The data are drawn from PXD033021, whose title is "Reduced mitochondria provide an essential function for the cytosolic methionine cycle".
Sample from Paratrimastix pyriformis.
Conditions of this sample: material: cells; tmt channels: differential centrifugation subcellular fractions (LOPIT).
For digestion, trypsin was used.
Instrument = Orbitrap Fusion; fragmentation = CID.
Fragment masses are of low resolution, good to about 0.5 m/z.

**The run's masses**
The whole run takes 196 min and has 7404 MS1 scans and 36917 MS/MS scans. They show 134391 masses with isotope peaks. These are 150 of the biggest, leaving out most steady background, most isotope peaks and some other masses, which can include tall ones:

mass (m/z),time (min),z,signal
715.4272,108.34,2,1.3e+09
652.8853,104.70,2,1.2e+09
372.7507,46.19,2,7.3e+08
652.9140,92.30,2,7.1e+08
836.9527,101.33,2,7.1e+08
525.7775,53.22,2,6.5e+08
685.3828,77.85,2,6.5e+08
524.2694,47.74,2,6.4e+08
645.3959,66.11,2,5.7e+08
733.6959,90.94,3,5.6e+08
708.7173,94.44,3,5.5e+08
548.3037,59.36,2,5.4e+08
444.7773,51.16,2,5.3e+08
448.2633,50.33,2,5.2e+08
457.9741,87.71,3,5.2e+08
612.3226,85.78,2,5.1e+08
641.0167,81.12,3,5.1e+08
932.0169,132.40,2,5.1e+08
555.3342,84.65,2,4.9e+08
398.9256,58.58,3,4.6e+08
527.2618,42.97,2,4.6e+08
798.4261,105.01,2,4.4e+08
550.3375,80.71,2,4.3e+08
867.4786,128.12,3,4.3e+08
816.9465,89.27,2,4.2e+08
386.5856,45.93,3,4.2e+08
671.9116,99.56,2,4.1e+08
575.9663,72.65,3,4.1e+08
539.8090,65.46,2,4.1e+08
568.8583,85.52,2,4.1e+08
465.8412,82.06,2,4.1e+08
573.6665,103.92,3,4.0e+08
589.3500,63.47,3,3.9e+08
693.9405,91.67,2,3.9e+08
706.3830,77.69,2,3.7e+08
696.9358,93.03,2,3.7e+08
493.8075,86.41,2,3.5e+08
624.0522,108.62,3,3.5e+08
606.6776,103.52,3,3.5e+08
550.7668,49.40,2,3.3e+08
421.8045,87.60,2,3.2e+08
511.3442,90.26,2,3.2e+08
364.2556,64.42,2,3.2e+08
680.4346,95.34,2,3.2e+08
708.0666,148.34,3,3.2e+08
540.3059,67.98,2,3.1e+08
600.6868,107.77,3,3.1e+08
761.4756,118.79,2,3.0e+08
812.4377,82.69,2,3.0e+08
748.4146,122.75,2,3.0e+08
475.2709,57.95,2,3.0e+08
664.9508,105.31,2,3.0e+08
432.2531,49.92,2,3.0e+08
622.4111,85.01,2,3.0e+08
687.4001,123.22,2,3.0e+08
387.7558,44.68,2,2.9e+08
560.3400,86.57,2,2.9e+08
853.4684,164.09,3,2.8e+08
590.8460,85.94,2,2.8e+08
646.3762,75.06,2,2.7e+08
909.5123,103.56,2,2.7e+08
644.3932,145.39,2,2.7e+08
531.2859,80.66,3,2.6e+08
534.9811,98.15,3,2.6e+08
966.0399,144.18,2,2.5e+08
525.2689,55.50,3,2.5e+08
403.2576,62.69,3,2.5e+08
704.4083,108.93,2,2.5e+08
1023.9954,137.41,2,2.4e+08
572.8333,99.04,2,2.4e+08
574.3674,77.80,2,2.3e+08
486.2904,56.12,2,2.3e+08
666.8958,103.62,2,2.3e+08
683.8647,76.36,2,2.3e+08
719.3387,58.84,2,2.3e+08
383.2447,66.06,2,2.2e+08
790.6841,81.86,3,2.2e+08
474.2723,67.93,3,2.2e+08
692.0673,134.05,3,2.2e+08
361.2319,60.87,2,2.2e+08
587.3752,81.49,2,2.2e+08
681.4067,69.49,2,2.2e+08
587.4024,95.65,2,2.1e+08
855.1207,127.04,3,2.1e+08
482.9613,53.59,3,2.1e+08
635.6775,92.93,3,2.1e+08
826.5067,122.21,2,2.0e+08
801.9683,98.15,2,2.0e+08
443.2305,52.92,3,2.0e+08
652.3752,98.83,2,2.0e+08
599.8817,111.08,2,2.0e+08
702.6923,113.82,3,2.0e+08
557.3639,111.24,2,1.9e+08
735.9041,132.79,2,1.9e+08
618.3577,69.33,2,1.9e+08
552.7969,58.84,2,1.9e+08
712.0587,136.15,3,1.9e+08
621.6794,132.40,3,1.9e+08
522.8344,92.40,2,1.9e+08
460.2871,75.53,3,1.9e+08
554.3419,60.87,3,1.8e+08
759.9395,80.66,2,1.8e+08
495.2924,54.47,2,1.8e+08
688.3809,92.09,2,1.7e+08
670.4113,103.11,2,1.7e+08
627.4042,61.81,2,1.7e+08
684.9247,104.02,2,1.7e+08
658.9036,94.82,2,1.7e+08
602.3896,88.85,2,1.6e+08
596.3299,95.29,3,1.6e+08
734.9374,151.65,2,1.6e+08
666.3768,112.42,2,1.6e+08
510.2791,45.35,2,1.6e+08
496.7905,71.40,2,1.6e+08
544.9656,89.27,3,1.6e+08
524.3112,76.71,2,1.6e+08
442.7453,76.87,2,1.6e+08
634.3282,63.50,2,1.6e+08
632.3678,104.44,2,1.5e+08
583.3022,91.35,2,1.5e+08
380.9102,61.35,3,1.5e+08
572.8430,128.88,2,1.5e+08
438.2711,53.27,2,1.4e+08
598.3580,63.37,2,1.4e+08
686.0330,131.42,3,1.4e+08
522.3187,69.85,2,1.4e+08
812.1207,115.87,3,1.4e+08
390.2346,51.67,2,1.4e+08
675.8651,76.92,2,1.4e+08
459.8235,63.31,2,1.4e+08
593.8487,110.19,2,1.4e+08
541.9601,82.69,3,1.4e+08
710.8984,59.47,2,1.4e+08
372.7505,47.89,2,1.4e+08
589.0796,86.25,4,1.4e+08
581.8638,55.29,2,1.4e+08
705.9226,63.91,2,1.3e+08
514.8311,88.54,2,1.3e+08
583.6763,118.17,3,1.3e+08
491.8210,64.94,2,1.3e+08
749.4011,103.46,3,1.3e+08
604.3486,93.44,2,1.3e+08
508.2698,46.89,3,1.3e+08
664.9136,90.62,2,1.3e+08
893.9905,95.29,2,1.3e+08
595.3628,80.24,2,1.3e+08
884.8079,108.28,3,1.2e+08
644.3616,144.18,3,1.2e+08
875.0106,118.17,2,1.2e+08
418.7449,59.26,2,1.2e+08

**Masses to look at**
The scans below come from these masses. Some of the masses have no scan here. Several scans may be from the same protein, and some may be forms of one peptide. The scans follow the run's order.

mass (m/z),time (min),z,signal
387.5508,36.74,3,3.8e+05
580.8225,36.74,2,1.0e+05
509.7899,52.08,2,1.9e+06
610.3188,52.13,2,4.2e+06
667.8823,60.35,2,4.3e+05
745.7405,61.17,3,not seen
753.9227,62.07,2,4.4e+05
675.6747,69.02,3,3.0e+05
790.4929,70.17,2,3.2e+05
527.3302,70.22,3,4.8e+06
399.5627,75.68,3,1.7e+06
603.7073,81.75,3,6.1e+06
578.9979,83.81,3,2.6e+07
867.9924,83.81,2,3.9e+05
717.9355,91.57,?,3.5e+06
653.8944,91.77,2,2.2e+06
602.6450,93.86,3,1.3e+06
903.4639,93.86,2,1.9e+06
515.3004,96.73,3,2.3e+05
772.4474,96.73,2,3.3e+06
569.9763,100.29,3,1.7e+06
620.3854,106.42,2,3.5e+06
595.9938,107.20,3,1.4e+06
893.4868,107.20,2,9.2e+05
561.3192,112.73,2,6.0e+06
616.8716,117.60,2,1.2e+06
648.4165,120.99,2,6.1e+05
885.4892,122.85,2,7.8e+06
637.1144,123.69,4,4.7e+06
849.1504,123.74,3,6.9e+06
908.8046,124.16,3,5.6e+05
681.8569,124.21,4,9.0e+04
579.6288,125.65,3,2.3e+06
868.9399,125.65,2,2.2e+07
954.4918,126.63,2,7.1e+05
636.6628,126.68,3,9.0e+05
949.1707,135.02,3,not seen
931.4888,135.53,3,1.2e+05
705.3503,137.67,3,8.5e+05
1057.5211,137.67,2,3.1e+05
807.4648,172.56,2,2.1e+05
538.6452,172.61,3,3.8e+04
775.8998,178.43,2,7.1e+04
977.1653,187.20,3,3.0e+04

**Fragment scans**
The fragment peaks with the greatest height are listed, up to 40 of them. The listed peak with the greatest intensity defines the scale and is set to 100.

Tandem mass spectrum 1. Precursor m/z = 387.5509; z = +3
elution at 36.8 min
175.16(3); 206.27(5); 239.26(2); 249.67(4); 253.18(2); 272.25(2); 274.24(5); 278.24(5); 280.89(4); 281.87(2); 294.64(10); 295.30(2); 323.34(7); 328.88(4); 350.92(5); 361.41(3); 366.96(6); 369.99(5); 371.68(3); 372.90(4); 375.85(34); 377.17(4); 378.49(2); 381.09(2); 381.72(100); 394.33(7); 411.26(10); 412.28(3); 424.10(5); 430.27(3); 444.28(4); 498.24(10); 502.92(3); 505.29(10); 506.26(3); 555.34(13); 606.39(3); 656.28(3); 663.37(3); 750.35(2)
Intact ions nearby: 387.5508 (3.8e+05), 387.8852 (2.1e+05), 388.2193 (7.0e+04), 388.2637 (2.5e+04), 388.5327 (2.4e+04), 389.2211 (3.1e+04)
Sequence: (tmt)-FQTGSHVR
Estimated probability: 99%
Interpreted peaks: {"175.16": "y1", "249.67": "y4++", "274.24": "y2", "278.24": "y5++", "328.88": "y6++", "375.85": "b5++", "377.17": "b1", "381.72": "prec-H2O+++", "411.26": "y3", "412.28": "y3 isotope", "444.28": "b6++", "498.24": "y4", "505.29": "b2", "506.26": "b2 isotope", "555.34": "y5", "606.39": "b3", "656.28": "y6", "663.37": "b4", "750.35": "b5"}

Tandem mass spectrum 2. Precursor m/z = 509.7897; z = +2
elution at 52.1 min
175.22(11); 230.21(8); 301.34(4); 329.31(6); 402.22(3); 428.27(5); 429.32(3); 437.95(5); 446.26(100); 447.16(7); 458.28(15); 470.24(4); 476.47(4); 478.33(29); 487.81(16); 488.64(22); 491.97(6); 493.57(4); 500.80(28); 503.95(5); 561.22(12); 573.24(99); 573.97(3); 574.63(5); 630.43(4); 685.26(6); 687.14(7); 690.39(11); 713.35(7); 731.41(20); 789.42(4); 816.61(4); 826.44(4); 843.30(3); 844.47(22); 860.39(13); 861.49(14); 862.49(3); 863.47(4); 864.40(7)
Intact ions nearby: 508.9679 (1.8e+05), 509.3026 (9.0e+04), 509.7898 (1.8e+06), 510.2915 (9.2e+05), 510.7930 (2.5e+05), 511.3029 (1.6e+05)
Sequence: (tmt)-VEDGTLR
Estimated probability: 99%
Interpreted peaks: {"175.22": "y1", "301.34": "a1", "329.31": "b1", "428.27": "y4-H2O", "446.26": "y4", "447.16": "y4 isotope", "458.28": "b2", "500.80": "prec-H2O++", "561.22": "y5", "573.24": "b3", "630.43": "b4", "690.39": "y6", "713.35": "b5-H2O", "731.41": "b5", "826.44": "b6-H2O", "844.47": "b6"}

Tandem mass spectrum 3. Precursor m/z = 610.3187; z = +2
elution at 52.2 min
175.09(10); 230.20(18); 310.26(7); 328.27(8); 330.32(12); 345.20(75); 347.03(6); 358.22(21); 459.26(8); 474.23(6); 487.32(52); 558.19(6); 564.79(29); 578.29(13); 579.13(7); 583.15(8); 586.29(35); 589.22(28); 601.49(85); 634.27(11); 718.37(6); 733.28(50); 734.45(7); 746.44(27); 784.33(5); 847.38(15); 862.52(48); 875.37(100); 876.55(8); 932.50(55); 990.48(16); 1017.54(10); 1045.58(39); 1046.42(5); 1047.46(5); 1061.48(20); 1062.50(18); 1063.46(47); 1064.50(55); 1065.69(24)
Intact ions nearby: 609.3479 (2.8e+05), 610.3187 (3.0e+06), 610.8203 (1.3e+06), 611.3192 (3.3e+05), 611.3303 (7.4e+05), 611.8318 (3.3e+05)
Sequence: (tmt)-QEVC(cam)EGLR
Estimated probability: 99%
Interpreted peaks: {"175.09": "y1", "328.27": "y3-NH3", "330.32": "a1", "345.20": "y3", "358.22": "b1", "459.26": "a2", "474.23": "y4", "487.32": "b2", "558.19": "a3", "586.29": "b3", "601.49": "prec-H2O++", "634.27": "y5", "718.37": "a4", "733.28": "y6", "734.45": "y6 isotope", "746.44": "b4", "847.38": "a5", "862.52": "y7", "875.37": "b5", "876.55": "b5 isotope", "932.50": "b6", "1017.54": "a7", "1045.58": "b7", "1046.42": "b7 isotope"}

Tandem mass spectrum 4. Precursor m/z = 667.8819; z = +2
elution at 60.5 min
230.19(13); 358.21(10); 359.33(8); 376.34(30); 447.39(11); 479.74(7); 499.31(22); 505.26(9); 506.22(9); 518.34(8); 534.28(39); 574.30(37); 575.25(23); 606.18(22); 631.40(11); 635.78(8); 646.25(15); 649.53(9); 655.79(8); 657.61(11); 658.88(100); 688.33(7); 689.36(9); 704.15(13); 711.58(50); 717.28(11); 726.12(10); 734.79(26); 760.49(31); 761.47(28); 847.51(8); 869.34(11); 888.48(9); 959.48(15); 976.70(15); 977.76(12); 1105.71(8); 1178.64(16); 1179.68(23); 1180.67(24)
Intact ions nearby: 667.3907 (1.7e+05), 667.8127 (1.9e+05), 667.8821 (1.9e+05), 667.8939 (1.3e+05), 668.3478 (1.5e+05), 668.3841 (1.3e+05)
Sequence: (tmt)-EESEIAAK(tmt)
Estimated probability: 99%
Interpreted peaks: {"358.21": "y1-H2O", "376.34": "y1", "447.39": "y2", "479.74": "y7-H2O++", "518.34": "y3", "631.40": "y4", "658.88": "prec-H2O++", "704.15": "b4", "760.49": "y5", "847.51": "y6", "888.48": "b6", "959.48": "b7", "976.70": "y7"}

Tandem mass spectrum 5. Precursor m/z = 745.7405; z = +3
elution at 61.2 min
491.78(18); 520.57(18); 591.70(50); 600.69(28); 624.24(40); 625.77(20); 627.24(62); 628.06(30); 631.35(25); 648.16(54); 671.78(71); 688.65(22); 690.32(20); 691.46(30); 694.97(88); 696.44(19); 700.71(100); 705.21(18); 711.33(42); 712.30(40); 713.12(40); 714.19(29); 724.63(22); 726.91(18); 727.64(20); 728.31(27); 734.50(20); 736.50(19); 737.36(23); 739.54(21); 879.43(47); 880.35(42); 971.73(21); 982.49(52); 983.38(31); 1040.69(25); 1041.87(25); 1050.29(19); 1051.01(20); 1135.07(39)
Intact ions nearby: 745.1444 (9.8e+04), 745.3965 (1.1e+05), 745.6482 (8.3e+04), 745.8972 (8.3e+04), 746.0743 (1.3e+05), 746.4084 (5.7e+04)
Sequence: no confident match

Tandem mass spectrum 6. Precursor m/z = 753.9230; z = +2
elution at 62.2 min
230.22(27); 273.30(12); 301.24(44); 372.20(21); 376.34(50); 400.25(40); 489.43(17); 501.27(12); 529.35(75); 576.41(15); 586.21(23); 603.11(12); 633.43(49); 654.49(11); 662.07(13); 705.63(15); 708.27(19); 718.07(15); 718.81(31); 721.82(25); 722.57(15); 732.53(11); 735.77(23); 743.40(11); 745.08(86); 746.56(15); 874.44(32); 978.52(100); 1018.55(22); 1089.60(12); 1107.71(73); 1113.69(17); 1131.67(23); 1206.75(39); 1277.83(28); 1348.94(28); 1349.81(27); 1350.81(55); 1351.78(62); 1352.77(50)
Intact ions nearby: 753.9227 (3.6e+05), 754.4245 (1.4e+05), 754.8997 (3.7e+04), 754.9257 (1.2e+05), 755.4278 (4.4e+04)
Sequence: (tmt)-AVEGC(cam)QGSLK(tmt)
Estimated probability: 99%
Interpreted peaks: {"273.30": "a1", "301.24": "b1", "372.20": "a2 or y5-H2O++", "376.34": "y1", "400.25": "b2", "489.43": "y2", "501.27": "a3", "529.35": "b3", "576.41": "y3", "633.43": "y4", "743.40": "y5-H2O", "745.08": "prec-H2O++", "874.44": "b6", "978.52": "y7", "1018.55": "b8", "1089.60": "y8-H2O", "1107.71": "y8", "1131.67": "b9", "1206.75": "y9"}

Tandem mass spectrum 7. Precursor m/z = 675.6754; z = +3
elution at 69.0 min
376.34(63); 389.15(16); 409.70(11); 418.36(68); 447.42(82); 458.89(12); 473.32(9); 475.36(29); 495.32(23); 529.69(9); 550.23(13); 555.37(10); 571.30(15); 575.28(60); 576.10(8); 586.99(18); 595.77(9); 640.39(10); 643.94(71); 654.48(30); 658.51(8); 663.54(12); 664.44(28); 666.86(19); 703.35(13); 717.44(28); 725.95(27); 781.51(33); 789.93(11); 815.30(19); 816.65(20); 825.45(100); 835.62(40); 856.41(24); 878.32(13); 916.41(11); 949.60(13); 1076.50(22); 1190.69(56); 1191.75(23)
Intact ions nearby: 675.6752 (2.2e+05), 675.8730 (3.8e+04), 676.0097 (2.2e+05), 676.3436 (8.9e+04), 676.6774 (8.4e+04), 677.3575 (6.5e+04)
Sequence: (tmt)-NGAVDETC(cam)NPYQAK(tmt)
Estimated probability: 99%
Interpreted peaks: {"376.34": "y1", "418.36": "y5++", "447.42": "y2", "458.89": "b7++", "475.36": "y6++", "555.37": "y7++", "571.30": "b4", "575.28": "y3", "576.10": "y3 isotope", "586.99": "b9-H2O++", "595.77": "b9++", "725.95": "b11++", "789.93": "b12++", "815.30": "b6", "816.65": "b13-H2O++", "825.45": "b13++", "835.62": "y5", "916.41": "b7", "949.60": "y6", "1076.50": "b8", "1190.69": "b9", "1191.75": "b9 isotope"}

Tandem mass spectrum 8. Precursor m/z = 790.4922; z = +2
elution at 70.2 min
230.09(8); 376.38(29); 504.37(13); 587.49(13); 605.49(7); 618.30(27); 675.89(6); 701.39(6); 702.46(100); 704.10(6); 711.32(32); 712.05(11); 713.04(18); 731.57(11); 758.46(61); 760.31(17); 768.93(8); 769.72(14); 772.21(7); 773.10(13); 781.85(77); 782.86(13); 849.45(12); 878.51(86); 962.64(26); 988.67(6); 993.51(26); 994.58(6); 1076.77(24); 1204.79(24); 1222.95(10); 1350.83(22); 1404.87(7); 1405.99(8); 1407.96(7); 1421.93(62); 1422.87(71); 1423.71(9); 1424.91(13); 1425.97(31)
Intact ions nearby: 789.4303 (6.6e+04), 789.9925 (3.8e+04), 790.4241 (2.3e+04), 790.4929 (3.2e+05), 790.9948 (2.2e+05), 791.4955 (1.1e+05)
Sequence: (tmt)-K(tmt)DFINQK(tmt)
Estimated probability: 99%
Interpreted peaks: {"376.38": "y1", "504.37": "y2", "587.49": "b1", "618.30": "y3", "702.46": "b2", "731.57": "y4", "781.85": "prec-H2O++", "849.45": "b3", "878.51": "y5", "962.64": "b4", "993.51": "y6", "994.58": "y6 isotope", "1076.77": "b5", "1204.79": "b6"}

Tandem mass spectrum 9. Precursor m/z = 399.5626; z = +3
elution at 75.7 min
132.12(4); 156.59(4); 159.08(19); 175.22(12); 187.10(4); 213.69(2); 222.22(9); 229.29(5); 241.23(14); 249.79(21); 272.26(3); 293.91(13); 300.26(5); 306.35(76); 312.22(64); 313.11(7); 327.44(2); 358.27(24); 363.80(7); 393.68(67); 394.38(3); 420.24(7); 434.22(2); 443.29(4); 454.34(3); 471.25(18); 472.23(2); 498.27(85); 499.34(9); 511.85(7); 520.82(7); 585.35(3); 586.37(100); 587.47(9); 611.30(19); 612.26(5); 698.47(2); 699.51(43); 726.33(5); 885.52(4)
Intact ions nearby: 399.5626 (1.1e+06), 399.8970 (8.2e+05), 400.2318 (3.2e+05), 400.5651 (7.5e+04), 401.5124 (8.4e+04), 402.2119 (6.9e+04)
Sequence: (tmt)-QIDLWHR
Estimated probability: 99%
Interpreted peaks: {"156.59": "y2++", "159.08": "imm. W", "175.22": "y1", "249.79": "y3++", "293.91": "b3++", "306.35": "y4++", "312.22": "y2", "358.27": "b1", "363.80": "y5++", "393.68": "prec-H2O+++", "420.24": "y6++", "454.34": "b2-NH3", "471.25": "b2", "472.23": "b2 isotope", "498.27": "y3", "499.34": "y3 isotope", "511.85": "b6++", "586.37": "b3", "587.47": "b3 isotope", "611.30": "y4", "612.26": "y4 isotope", "699.51": "b4", "726.33": "y5", "885.52": "b5"}

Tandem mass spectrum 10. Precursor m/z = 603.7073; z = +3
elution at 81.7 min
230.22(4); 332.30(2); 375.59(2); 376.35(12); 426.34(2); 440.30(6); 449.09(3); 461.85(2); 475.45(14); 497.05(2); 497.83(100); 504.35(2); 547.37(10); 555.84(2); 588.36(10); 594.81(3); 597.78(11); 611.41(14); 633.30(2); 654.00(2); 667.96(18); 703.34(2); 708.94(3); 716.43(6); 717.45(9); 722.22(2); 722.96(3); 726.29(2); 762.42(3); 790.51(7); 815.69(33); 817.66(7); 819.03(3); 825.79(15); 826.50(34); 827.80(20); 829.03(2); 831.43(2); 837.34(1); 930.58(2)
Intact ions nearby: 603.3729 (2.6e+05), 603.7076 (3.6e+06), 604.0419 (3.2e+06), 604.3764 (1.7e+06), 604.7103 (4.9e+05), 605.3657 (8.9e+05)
Sequence: (tmt)-YK(tmt)EDVQLVK(tmt)
Estimated probability: 99%
Interpreted peaks: {"376.35": "y1", "440.30": "b3++", "475.45": "y2", "497.83": "b4++", "547.37": "b5++", "588.36": "y3", "597.78": "prec-H2O+++", "611.41": "b6++", "667.96": "b7++", "716.43": "y4", "717.45": "b8++", "815.69": "y5"}

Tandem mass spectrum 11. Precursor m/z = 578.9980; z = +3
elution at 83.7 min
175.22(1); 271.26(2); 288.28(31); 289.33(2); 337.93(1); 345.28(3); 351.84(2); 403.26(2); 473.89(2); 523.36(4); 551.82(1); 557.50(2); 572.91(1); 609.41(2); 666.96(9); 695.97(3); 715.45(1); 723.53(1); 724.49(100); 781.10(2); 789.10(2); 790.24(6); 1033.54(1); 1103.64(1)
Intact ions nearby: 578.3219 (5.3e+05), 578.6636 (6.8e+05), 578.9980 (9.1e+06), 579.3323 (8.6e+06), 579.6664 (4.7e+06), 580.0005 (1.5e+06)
Sequence: (tmt)-DK(tmt)PFVTADDLR
Estimated probability: 99%
Interpreted peaks: {"288.28": "y2", "345.28": "b1", "403.26": "y3", "523.36": "b5++", "666.96": "b8++", "695.97": "y10++", "724.49": "b9++", "1033.54": "y9"}

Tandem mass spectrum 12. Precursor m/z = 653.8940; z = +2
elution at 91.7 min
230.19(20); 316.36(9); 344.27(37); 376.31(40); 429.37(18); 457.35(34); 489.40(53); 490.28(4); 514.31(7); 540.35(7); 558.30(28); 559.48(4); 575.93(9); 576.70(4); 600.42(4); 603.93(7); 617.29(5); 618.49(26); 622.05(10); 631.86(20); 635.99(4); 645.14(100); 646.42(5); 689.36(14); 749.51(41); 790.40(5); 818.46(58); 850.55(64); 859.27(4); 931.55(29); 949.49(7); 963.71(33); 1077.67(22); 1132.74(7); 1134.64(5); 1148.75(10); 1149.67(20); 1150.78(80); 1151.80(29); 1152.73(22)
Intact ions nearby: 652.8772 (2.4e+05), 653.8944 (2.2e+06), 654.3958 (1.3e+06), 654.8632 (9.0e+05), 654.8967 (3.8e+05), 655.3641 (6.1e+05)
Sequence: (tmt)-NLTMEIK(tmt)
Estimated probability: 99%
Interpreted peaks: {"316.36": "a1", "344.27": "b1", "376.31": "y1", "429.37": "a2", "457.35": "b2", "489.40": "y2", "490.28": "y2 isotope", "540.35": "b3-H2O", "558.30": "b3", "559.48": "b3 isotope", "600.42": "y3-H2O", "618.49": "y3", "645.14": "prec-H2O++", "689.36": "b4", "749.51": "y4", "790.40": "a5", "818.46": "b5", "850.55": "y5", "931.55": "b6", "963.71": "y6"}

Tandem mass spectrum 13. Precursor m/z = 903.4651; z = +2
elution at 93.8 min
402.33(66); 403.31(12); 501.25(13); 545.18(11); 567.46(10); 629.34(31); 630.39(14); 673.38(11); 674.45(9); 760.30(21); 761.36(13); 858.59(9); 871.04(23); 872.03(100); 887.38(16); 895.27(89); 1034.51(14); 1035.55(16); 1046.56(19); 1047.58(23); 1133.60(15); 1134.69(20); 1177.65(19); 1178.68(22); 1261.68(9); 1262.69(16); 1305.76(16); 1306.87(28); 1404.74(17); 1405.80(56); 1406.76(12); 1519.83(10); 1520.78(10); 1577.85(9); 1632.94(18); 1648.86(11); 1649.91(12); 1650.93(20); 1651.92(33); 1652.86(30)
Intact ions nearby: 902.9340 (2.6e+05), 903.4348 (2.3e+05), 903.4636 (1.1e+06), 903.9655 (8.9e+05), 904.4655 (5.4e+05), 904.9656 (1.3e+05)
Sequence: (tmt)-GDVQMC(cam)NVQSGLLR
Estimated probability: 99%
Interpreted peaks: {"402.33": "b2", "403.31": "b2 isotope", "501.25": "b3", "629.34": "b4", "630.39": "b4 isotope", "673.38": "y6", "760.30": "b5 or y13++", "1034.51": "b7", "1046.56": "y9", "1133.60": "b8", "1177.65": "y10", "1261.68": "b9", "1305.76": "y11", "1404.74": "y12", "1405.80": "b11", "1406.76": "b11 isotope", "1519.83": "y13", "1520.78": "y13 isotope"}

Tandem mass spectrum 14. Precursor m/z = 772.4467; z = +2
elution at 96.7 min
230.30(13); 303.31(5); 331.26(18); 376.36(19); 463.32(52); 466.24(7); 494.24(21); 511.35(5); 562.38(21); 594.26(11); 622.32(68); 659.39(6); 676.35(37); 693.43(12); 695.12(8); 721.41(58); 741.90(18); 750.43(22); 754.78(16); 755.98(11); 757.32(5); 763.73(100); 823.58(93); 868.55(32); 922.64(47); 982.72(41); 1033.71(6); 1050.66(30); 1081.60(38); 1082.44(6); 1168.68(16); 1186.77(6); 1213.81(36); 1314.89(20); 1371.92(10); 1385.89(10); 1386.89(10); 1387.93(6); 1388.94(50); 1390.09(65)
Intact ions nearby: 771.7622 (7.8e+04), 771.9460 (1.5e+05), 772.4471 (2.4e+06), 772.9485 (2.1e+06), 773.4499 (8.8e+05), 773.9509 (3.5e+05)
Sequence: (tmt)-TYQVFNVSK(tmt)
Estimated probability: 99%
Interpreted peaks: {"303.31": "a1", "331.26": "b1", "376.36": "y1", "463.32": "y2", "466.24": "a2", "494.24": "b2", "562.38": "y3", "594.26": "a3", "622.32": "b3", "659.39": "y4-NH3", "676.35": "y4", "693.43": "a4", "721.41": "b4", "763.73": "prec-H2O++", "823.58": "y5", "868.55": "b5", "922.64": "y6", "982.72": "b6", "1033.71": "y7-NH3", "1050.66": "y7", "1081.60": "b7", "1082.44": "b7 isotope", "1168.68": "b8", "1213.81": "y8"}

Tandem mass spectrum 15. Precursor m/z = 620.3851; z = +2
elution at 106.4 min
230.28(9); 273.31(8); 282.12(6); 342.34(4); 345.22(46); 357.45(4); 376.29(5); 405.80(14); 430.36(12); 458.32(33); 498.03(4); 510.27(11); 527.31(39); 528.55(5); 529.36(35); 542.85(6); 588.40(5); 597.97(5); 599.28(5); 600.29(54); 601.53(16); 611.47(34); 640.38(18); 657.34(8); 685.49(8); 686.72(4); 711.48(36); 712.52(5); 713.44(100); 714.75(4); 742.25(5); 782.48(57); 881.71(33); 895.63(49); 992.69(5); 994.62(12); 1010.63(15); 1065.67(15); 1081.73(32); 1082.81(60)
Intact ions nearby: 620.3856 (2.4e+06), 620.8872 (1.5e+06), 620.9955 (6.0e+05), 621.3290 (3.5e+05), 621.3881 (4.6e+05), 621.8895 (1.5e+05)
Sequence: (tmt)-DLAALPAIAR
Estimated probability: 99%
Interpreted peaks: {"342.34": "y3-NH3", "345.22": "b1", "430.36": "y4 or a2", "458.32": "b2", "510.27": "y5-NH3", "527.31": "y5", "529.36": "b3", "600.29": "b4", "611.47": "prec-H2O++", "640.38": "y6", "685.49": "a5", "711.48": "y7", "712.52": "y7 isotope", "713.44": "b5", "782.48": "y8", "895.63": "y9", "994.62": "b8", "1065.67": "b9"}

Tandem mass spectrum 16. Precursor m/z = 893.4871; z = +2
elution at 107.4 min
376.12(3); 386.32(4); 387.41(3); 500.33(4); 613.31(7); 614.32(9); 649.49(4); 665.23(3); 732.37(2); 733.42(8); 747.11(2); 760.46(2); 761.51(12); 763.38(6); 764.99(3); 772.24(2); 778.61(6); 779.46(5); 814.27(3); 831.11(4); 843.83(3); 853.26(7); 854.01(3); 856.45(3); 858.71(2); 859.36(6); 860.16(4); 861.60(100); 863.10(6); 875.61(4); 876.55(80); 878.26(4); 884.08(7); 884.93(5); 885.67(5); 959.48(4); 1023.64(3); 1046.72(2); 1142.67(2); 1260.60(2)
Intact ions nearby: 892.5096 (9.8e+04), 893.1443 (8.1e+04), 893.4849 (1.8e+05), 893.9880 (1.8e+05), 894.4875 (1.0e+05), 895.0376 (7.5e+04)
Sequence: (tmt)-AM(ox)YEALVNIC(cam)K(tmt)
Estimated probability: 85%
Could also be: another sequence or form [15%]
Interpreted peaks: {"376.12": "y1", "649.49": "y3", "763.38": "y4", "1023.64": "b7", "1046.72": "y7"}

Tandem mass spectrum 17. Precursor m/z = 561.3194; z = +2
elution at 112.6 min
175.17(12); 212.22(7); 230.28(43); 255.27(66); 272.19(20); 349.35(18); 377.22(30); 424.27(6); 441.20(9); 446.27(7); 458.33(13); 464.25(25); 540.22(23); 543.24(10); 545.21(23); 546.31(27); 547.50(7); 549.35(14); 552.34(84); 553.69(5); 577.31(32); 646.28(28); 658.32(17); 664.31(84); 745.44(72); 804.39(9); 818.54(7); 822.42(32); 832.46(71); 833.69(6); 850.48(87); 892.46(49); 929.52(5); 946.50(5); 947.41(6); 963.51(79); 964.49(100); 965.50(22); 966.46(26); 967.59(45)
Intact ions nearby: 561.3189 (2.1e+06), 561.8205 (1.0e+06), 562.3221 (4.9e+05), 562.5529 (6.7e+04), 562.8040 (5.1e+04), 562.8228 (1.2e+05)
Sequence: (tmt)-FSISWPR
Estimated probability: 99%
Interpreted peaks: {"175.17": "y1", "272.19": "y2", "349.35": "a1", "377.22": "b1", "441.20": "y3-NH3", "446.27": "b2-H2O", "458.33": "y3", "464.25": "b2", "545.21": "y4", "549.35": "a3", "552.34": "prec-H2O++", "577.31": "b3", "646.28": "b4-H2O", "658.32": "y5", "664.31": "b4", "745.44": "y6", "832.46": "b5-H2O", "850.48": "b5", "929.52": "b6-H2O", "947.41": "b6"}

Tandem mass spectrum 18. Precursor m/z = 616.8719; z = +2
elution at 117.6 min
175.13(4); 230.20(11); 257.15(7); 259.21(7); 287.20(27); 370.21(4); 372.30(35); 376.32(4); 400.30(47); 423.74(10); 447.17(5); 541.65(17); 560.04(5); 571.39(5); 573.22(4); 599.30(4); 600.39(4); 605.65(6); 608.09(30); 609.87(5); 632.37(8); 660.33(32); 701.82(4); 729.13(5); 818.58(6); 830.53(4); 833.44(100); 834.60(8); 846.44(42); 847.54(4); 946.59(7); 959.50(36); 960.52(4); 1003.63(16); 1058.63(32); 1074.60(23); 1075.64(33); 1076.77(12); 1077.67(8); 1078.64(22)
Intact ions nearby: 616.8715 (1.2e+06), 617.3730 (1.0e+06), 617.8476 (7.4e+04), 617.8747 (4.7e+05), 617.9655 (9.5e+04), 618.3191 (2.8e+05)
Sequence: (tmt)-GIPYWIVR
Estimated probability: 99%
Interpreted peaks: {"175.13": "y1", "257.15": "y2-NH3", "259.21": "a1", "287.20": "b1", "370.21": "y3-NH3", "372.30": "a2", "400.30": "b2", "573.22": "y4", "608.09": "prec-H2O++", "632.37": "a4", "660.33": "b4", "833.44": "y6", "834.60": "y6 isotope", "846.44": "b5", "847.54": "b5 isotope", "946.59": "y7", "959.50": "b6", "960.52": "b6 isotope", "1058.63": "b7"}

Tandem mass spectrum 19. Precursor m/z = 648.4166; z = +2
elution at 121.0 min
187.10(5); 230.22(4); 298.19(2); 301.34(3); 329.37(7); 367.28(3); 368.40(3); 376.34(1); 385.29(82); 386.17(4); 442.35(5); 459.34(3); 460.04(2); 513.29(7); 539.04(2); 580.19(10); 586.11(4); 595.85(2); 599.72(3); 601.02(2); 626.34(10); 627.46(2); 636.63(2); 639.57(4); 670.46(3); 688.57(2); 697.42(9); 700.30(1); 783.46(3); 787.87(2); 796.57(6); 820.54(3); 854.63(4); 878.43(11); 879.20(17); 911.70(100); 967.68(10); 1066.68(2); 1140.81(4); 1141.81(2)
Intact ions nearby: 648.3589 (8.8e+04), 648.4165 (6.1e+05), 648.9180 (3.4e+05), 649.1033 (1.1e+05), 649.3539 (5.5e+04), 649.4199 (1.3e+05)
Sequence: (tmt)-VIALAVDPIR
Estimated probability: 99%
Interpreted peaks: {"301.34": "a1", "329.37": "b1", "367.28": "y3-H2O", "368.40": "y3-NH3", "385.29": "y3", "386.17": "y3 isotope", "442.35": "b2", "513.29": "b3", "626.34": "b4", "627.46": "b4 isotope", "639.57": "prec-H2O++", "670.46": "y6", "697.42": "b5", "783.46": "y7", "796.57": "b6", "854.63": "y8", "911.70": "b7", "967.68": "y9"}

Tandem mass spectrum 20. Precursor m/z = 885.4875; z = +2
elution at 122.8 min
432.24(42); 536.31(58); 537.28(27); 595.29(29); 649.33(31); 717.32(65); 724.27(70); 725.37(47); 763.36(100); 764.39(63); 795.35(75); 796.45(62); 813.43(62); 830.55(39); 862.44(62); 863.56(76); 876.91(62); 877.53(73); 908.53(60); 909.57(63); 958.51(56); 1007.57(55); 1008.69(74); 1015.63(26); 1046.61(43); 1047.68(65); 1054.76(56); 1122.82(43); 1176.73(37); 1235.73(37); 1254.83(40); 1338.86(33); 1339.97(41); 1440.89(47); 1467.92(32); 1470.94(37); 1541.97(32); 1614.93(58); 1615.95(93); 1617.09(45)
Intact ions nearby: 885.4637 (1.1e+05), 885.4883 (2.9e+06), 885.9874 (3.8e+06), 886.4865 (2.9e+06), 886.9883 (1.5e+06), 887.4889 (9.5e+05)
Compared with scan 16, the neutral mass is about 16.00 Da lighter. Shared peaks include scan 16's y3, y4 and y7. Moved by the same mass: that scan's b7 to 1007.57.
Sequence: (tmt)-AMYEALVNIC(cam)K(tmt)
Estimated probability: 99%
Interpreted peaks: {"432.24": "b2", "536.31": "y2", "537.28": "y2 isotope", "595.29": "b3", "649.33": "y3", "724.27": "b4", "763.36": "y4", "764.39": "y4 isotope", "795.35": "b5", "862.44": "y5", "908.53": "b6", "1007.57": "b7", "1046.61": "y7", "1338.86": "y9"}

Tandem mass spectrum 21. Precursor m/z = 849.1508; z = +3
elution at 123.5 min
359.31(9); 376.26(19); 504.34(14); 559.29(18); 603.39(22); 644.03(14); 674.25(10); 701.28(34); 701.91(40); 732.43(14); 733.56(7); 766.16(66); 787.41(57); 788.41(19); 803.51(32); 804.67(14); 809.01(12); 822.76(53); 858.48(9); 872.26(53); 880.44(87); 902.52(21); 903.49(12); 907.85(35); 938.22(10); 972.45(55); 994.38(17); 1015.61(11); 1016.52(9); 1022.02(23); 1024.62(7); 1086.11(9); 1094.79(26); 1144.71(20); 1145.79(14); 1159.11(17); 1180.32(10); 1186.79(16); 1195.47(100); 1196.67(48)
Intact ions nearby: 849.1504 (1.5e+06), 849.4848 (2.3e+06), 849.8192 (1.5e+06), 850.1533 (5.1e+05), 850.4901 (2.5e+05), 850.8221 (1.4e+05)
Sequence: (tmt)-EAEIDAAK(tmt)DEIVAEVQK(tmt)
Estimated probability: 99%
Interpreted peaks: {"359.31": "b1", "376.26": "y1", "504.34": "y2", "559.29": "b3", "603.39": "y3", "644.03": "b8++", "701.28": "b9++", "732.43": "y4", "733.56": "y4 isotope", "766.16": "b10++", "787.41": "b5", "788.41": "b5 isotope", "803.51": "y5", "804.67": "y5 isotope", "809.01": "y10++", "822.76": "b11++", "858.48": "b6", "872.26": "b12++", "880.44": "y12++", "902.52": "y6", "903.49": "y6 isotope", "907.85": "b13++", "972.45": "b14++", "994.38": "y14++", "1015.61": "y7", "1022.02": "b15++", "1144.71": "y8", "1145.79": "y8 isotope"}

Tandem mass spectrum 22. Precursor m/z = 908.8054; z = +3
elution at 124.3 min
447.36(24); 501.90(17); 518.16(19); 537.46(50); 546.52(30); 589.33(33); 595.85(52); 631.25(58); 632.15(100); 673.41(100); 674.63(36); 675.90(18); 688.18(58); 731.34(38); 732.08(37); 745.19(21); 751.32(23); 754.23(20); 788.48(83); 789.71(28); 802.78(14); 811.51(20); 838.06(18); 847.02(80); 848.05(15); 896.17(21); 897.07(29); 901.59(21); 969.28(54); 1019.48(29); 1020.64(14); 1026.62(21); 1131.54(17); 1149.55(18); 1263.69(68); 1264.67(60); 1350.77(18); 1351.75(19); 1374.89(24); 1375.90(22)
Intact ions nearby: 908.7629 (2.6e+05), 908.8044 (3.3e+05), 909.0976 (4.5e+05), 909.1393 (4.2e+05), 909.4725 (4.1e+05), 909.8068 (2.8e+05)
Sequence: (tmt)-TTFTAPATAVALSPC(cam)GNFVAAGSQR
Estimated probability: 90%
Interpreted peaks: {"447.36": "y4", "518.16": "y5", "546.52": "b9++", "589.33": "y6", "632.15": "y12++", "675.90": "y13++", "688.18": "b12++ or y7", "731.34": "b13++", "751.32": "b5", "901.59": "b7-H2O", "1019.48": "b18++", "1149.55": "y11-NH3", "1263.69": "y12", "1264.67": "y12 isotope", "1350.77": "y13", "1374.89": "b12", "1375.90": "b12 isotope"}

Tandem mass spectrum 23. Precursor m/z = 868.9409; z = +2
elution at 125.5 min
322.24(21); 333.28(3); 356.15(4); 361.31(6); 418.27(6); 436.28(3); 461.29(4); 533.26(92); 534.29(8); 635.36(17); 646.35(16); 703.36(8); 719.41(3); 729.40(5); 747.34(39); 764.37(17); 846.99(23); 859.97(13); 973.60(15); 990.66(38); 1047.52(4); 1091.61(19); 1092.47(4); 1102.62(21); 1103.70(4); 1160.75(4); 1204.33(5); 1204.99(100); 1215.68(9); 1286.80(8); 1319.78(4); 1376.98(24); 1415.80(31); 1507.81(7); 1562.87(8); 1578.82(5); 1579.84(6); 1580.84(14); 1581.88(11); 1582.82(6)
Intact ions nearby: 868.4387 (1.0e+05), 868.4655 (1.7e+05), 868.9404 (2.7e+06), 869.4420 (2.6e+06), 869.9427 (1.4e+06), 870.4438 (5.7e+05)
Sequence: (tmt)-MGDITPEELAEFR
Estimated probability: 99%
Interpreted peaks: {"322.24": "y2", "333.28": "a1", "361.31": "b1", "418.27": "b2", "533.26": "b3", "534.29": "b3 isotope", "635.36": "y5", "646.35": "b4", "719.41": "a5", "729.40": "b5-H2O", "747.34": "b5", "764.37": "y6", "859.97": "prec-H2O++", "973.60": "b7", "990.66": "y8", "1091.61": "y9", "1092.47": "y9 isotope", "1102.62": "b8", "1103.70": "b8 isotope", "1204.99": "y10", "1215.68": "b9", "1286.80": "b10", "1319.78": "y11", "1376.98": "y12", "1415.80": "b11", "1562.87": "b12"}

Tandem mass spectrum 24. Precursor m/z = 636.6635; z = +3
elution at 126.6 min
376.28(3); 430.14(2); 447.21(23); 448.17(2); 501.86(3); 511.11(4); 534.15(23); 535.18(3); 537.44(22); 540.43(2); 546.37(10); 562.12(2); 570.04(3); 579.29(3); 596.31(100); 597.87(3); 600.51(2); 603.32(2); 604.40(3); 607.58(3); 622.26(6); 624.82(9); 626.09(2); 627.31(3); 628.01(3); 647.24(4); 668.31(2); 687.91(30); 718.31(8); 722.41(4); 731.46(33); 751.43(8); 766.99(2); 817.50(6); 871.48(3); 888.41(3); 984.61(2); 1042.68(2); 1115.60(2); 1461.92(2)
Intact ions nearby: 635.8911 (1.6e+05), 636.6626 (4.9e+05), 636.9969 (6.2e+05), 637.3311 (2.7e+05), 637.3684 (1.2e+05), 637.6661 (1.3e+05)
Relative to scan 22, this peptide measures about 816.43 Da lighter. Recurring here: scan 22's b5, b9++ and b13++. Moved by the same mass: scan 22's y12 to 447.21 (y4 here), y13 to 534.15 (y5 here).
Sequence: (tmt)-TTFTAPATAVALSPC(cam)GN
Estimated probability: 99%
Interpreted peaks: {"447.21": "y4", "448.17": "y4 isotope", "501.86": "b8-H2O++", "534.15": "y5", "535.18": "y5 isotope", "537.44": "b9-H2O++", "546.37": "b9++", "579.29": "b3", "596.31": "b10++", "622.26": "b11-H2O++", "647.24": "y6", "687.91": "b12++", "718.31": "y7", "722.41": "b13-H2O++", "731.46": "b13++", "751.43": "b5", "817.50": "y8", "871.48": "y9-NH3", "1461.92": "b13"}

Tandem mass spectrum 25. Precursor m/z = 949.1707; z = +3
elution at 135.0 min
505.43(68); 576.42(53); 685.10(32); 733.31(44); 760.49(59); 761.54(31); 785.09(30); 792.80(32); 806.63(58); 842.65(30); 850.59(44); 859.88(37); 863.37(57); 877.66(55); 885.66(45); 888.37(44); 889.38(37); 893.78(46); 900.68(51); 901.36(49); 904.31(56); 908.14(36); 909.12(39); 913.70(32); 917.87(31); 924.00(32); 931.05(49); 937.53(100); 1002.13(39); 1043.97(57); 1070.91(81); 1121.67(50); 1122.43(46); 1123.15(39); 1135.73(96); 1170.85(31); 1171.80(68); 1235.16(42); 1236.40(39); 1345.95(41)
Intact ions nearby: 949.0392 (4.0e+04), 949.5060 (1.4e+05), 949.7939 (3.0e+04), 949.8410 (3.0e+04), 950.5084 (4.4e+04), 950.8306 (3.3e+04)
Sequence: (tmt)-VVAEGVTANPFC(cam)HLTMEALAEK(tmt)
Estimated probability: 90%
Interpreted peaks: {"505.43": "y2", "576.42": "y3", "760.49": "y5", "761.54": "y5 isotope", "806.63": "b13++", "863.37": "b14++", "885.66": "b7", "913.70": "b15++", "1043.97": "b17++", "1121.67": "y8", "1135.73": "b19++"}

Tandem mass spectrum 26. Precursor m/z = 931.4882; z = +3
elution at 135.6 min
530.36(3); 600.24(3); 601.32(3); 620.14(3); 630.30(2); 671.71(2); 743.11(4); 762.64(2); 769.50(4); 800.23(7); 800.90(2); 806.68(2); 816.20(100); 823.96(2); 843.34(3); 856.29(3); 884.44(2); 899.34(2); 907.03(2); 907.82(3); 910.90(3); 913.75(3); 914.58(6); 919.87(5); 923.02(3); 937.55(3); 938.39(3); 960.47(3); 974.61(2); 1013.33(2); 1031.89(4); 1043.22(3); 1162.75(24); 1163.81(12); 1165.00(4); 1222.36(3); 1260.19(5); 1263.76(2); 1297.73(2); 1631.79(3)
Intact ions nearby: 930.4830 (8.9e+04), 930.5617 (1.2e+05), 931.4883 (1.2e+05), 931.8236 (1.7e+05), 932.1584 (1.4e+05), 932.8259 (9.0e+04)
Sequence: (tmt)-LPLTDPAPQPPPMTFPTAAGTSEAR
Estimated probability: 90%
Interpreted peaks: {"769.50": "b5", "816.20": "y16++", "937.55": "b7", "960.47": "y10", "1162.75": "b9", "1163.81": "b9 isotope"}

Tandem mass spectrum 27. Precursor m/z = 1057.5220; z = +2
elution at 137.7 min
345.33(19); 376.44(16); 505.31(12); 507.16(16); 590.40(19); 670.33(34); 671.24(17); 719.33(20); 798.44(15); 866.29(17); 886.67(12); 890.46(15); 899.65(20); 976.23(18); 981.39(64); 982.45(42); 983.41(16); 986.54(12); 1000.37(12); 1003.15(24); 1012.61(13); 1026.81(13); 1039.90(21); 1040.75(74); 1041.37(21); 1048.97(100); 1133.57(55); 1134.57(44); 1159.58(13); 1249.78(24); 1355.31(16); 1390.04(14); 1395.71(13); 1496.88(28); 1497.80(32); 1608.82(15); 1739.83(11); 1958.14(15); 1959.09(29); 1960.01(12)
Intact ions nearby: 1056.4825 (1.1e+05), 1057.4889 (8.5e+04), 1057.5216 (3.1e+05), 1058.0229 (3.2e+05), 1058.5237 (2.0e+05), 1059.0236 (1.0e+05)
Sequence: (tmt)-DC(cam)ITFDSFTQYMK(tmt)
Estimated probability: 98%
Interpreted peaks: {"345.33": "b1", "376.44": "y1", "505.31": "b2", "507.16": "y2", "590.40": "a3", "670.33": "y3", "671.24": "y3 isotope", "719.33": "b4", "798.44": "y4", "866.29": "b5", "899.65": "y5", "981.39": "b6", "982.45": "b6 isotope", "1048.97": "prec-H2O++", "1133.57": "y7", "1134.57": "y7 isotope", "1395.71": "y9", "1496.88": "y10", "1497.80": "y10 isotope"}

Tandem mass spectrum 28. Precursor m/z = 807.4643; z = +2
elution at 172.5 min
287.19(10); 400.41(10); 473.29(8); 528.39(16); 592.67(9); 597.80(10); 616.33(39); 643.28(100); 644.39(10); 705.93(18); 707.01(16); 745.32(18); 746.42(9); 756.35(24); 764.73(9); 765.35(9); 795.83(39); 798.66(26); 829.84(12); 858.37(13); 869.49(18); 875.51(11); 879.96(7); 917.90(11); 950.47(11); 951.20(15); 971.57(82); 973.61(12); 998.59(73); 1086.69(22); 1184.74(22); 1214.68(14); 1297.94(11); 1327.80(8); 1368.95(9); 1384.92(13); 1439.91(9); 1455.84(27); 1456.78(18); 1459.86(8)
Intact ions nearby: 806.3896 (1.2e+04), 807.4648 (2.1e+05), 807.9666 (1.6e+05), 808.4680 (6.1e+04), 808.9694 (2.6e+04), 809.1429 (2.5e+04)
Sequence: (tmt)-GIQDILEWIAAR
Estimated probability: 99%
Interpreted peaks: {"287.19": "b1", "400.41": "b2", "528.39": "b3", "616.33": "y5", "643.28": "b4", "644.39": "b4 isotope", "745.32": "y6", "746.42": "y6 isotope", "756.35": "b5", "798.66": "prec-H2O++", "858.37": "y7", "869.49": "b6", "971.57": "y8", "998.59": "b7", "1086.69": "y9", "1184.74": "b8", "1214.68": "y10", "1297.94": "b9", "1327.80": "y11", "1368.95": "b10", "1439.91": "b11"}

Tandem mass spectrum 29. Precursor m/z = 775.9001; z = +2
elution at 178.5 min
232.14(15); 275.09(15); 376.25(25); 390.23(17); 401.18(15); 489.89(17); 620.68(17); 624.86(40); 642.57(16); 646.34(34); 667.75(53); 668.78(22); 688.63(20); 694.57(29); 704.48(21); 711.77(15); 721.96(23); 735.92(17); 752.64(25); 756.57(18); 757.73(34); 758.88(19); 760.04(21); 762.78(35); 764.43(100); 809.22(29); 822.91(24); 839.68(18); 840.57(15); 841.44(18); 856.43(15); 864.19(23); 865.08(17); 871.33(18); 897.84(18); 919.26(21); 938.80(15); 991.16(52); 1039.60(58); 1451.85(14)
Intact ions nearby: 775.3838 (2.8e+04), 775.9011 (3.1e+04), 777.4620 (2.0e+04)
Sequence: no confident match

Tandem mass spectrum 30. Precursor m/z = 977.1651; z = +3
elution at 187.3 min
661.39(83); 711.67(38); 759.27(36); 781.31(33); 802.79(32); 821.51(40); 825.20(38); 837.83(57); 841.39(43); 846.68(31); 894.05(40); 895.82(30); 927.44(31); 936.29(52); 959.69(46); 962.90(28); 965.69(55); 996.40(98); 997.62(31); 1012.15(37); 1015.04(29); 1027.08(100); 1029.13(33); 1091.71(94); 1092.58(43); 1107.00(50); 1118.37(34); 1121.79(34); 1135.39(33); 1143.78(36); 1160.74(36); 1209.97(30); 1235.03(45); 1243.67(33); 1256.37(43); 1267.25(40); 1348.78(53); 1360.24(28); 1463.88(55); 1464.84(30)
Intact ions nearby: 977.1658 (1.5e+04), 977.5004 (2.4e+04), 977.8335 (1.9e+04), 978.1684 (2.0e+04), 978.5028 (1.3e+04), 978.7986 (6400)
Sequence: (tmt)-ALTYAVGWWADPILFGDYPLEM(ox)R
Estimated probability: 90%
Interpreted peaks: {"661.39": "y5", "781.31": "b12++", "837.83": "b13++", "894.05": "b14++", "996.40": "y8", "1135.39": "b18++", "1143.78": "y9", "1348.78": "b10", "1463.88": "b11", "1464.84": "b11 isotope"}

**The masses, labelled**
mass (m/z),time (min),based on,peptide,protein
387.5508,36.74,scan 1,(tmt)-FQTGSHVR,U3 small nucleolar RNA-associated protein 21 (A0ABQ8U6E8)
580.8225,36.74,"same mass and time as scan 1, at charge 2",(tmt)-FQTGSHVR,U3 small nucleolar RNA-associated protein 21 (A0ABQ8U6E8)
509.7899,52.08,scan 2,(tmt)-VEDGTLR,Beta-glucosidase 4 (A0ABQ8URW1)
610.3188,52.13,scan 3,(tmt)-QEVC(cam)EGLR,Alpha-actinin A (A0ABQ8U4V7)
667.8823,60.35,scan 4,(tmt)-EESEIAAK(tmt),Alpha-actinin A (A0ABQ8U4V7)
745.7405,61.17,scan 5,unlabelled,-
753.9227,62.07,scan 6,(tmt)-AVEGC(cam)QGSLK(tmt),Alpha-actinin A (A0ABQ8U4V7)
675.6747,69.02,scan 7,(tmt)-NGAVDETC(cam)NPYQAK(tmt),Cathepsin Z (A0ABQ8UMX5)
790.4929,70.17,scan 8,(tmt)-K(tmt)DFINQK(tmt),Beta-glucosidase 4 (A0ABQ8URW1)
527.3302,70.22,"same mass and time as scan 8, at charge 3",(tmt)-K(tmt)DFINQK(tmt),Beta-glucosidase 4 (A0ABQ8URW1)
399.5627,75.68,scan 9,(tmt)-QIDLWHR,U3 small nucleolar RNA-associated protein 21 (A0ABQ8U6E8)
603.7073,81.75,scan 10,(tmt)-YK(tmt)EDVQLVK(tmt),Beta-glucosidase 4 (A0ABQ8URW1)
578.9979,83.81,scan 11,(tmt)-DK(tmt)PFVTADDLR,Alpha-actinin A (A0ABQ8U4V7)
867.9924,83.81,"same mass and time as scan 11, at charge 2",(tmt)-DK(tmt)PFVTADDLR,Alpha-actinin A (A0ABQ8U4V7)
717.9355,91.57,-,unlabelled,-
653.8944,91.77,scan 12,(tmt)-NLTMEIK(tmt),Dynein assembly factor 3 (A0ABQ8UBP4)
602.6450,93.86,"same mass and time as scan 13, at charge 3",(tmt)-GDVQMC(cam)NVQSGLLR,U3 small nucleolar RNA-associated protein 21 (A0ABQ8U6E8)
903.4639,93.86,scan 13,(tmt)-GDVQMC(cam)NVQSGLLR,U3 small nucleolar RNA-associated protein 21 (A0ABQ8U6E8)
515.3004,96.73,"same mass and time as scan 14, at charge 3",(tmt)-TYQVFNVSK(tmt),U3 small nucleolar RNA-associated protein 21 (A0ABQ8U6E8)
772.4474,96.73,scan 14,(tmt)-TYQVFNVSK(tmt),U3 small nucleolar RNA-associated protein 21 (A0ABQ8U6E8)
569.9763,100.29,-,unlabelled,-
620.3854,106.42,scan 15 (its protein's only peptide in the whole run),(tmt)-DLAALPAIAR,lipoate--protein ligase (A0ABQ8UK84) (rests on one peptide)
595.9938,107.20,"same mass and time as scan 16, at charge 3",(tmt)-AM(ox)YEALVNIC(cam)K(tmt),Alpha-actinin A (A0ABQ8U4V7)
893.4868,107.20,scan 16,(tmt)-AM(ox)YEALVNIC(cam)K(tmt),Alpha-actinin A (A0ABQ8U4V7)
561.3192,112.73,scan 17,(tmt)-FSISWPR,Beta-glucosidase 4 (A0ABQ8URW1)
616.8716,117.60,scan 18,(tmt)-GIPYWIVR,Cathepsin Z (A0ABQ8UMX5)
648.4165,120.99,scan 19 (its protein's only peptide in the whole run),(tmt)-VIALAVDPIR,Uncharacterized protein (A0ABQ8UMY4) (rests on one peptide)
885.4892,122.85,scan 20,(tmt)-AMYEALVNIC(cam)K(tmt),Alpha-actinin A (A0ABQ8U4V7)
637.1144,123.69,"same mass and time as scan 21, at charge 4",(tmt)-EAEIDAAK(tmt)DEIVAEVQK(tmt),Alpha-actinin A (A0ABQ8U4V7)
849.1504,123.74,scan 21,(tmt)-EAEIDAAK(tmt)DEIVAEVQK(tmt),Alpha-actinin A (A0ABQ8U4V7)
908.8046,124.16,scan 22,(tmt)-TTFTAPATAVALSPC(cam)GNFVAAGSQR,U3 small nucleolar RNA-associated protein 21 (A0ABQ8U6E8)
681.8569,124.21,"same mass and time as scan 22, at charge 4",(tmt)-TTFTAPATAVALSPC(cam)GNFVAAGSQR,U3 small nucleolar RNA-associated protein 21 (A0ABQ8U6E8)
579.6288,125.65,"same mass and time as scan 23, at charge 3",(tmt)-MGDITPEELAEFR,Alpha-actinin A (A0ABQ8U4V7)
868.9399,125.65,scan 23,(tmt)-MGDITPEELAEFR,Alpha-actinin A (A0ABQ8U4V7)
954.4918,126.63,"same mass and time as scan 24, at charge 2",(tmt)-TTFTAPATAVALSPC(cam)GN,U3 small nucleolar RNA-associated protein 21 (A0ABQ8U6E8)
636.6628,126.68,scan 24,(tmt)-TTFTAPATAVALSPC(cam)GN,U3 small nucleolar RNA-associated protein 21 (A0ABQ8U6E8)
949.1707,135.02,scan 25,(tmt)-VVAEGVTANPFC(cam)HLTMEALAEK(tmt),Alpha-actinin A (A0ABQ8U4V7)
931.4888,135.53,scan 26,(tmt)-LPLTDPAPQPPPMTFPTAAGTSEAR,U3 small nucleolar RNA-associated protein 21 (A0ABQ8U6E8)
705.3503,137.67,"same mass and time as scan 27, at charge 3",(tmt)-DC(cam)ITFDSFTQYMK(tmt),Alpha-actinin A (A0ABQ8U4V7)
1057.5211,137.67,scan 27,(tmt)-DC(cam)ITFDSFTQYMK(tmt),Alpha-actinin A (A0ABQ8U4V7)
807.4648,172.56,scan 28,(tmt)-GIQDILEWIAAR,Beta-glucosidase 4 (A0ABQ8URW1)
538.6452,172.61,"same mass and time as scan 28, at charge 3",(tmt)-GIQDILEWIAAR,Beta-glucosidase 4 (A0ABQ8URW1)
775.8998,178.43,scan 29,unlabelled,-
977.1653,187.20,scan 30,(tmt)-ALTYAVGWWADPILFGDYPLEM(ox)R,Beta-glucosidase 4 (A0ABQ8URW1)

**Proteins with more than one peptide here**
- Scans 1, 9, 13, 14, 22, 24 and 26: 7 peptides of U3 small nucleolar RNA-associated protein 21 (PAPYR_10225, A0ABQ8U6E8). These scans cover residues 232-239, 649-657, 703-709, 1070-1108 and 1308-1332 of its 1591 residues.
- Scans 2, 8, 10, 17, 28 and 30: 6 peptides of Beta-glucosidase 4 (PAPYR_3664, A0ABQ8URW1). These scans cover residues 70-78, 87-93, 100-106, 269-291, 365-376 and 457-463 of its 482 residues.
- Scans 3, 4, 6, 11, 16, 20, 21, 23, 25 and 27: 9 peptides of Alpha-actinin A (PAPYR_10900, A0ABQ8U4V7). These scans cover residues 987-996, 1181-1188, 1261-1282, 1304-1311, 1350-1366, 1391-1401, 1416-1428, 1475-1487 and 1509-1519 of its 1554 residues.
- Scans 7 and 18: 2 peptides of Cathepsin Z (PAPYR_4217, A0ABQ8UMX5). These scans cover residues 1046-1059 and 1157-1164 of its 1221 residues.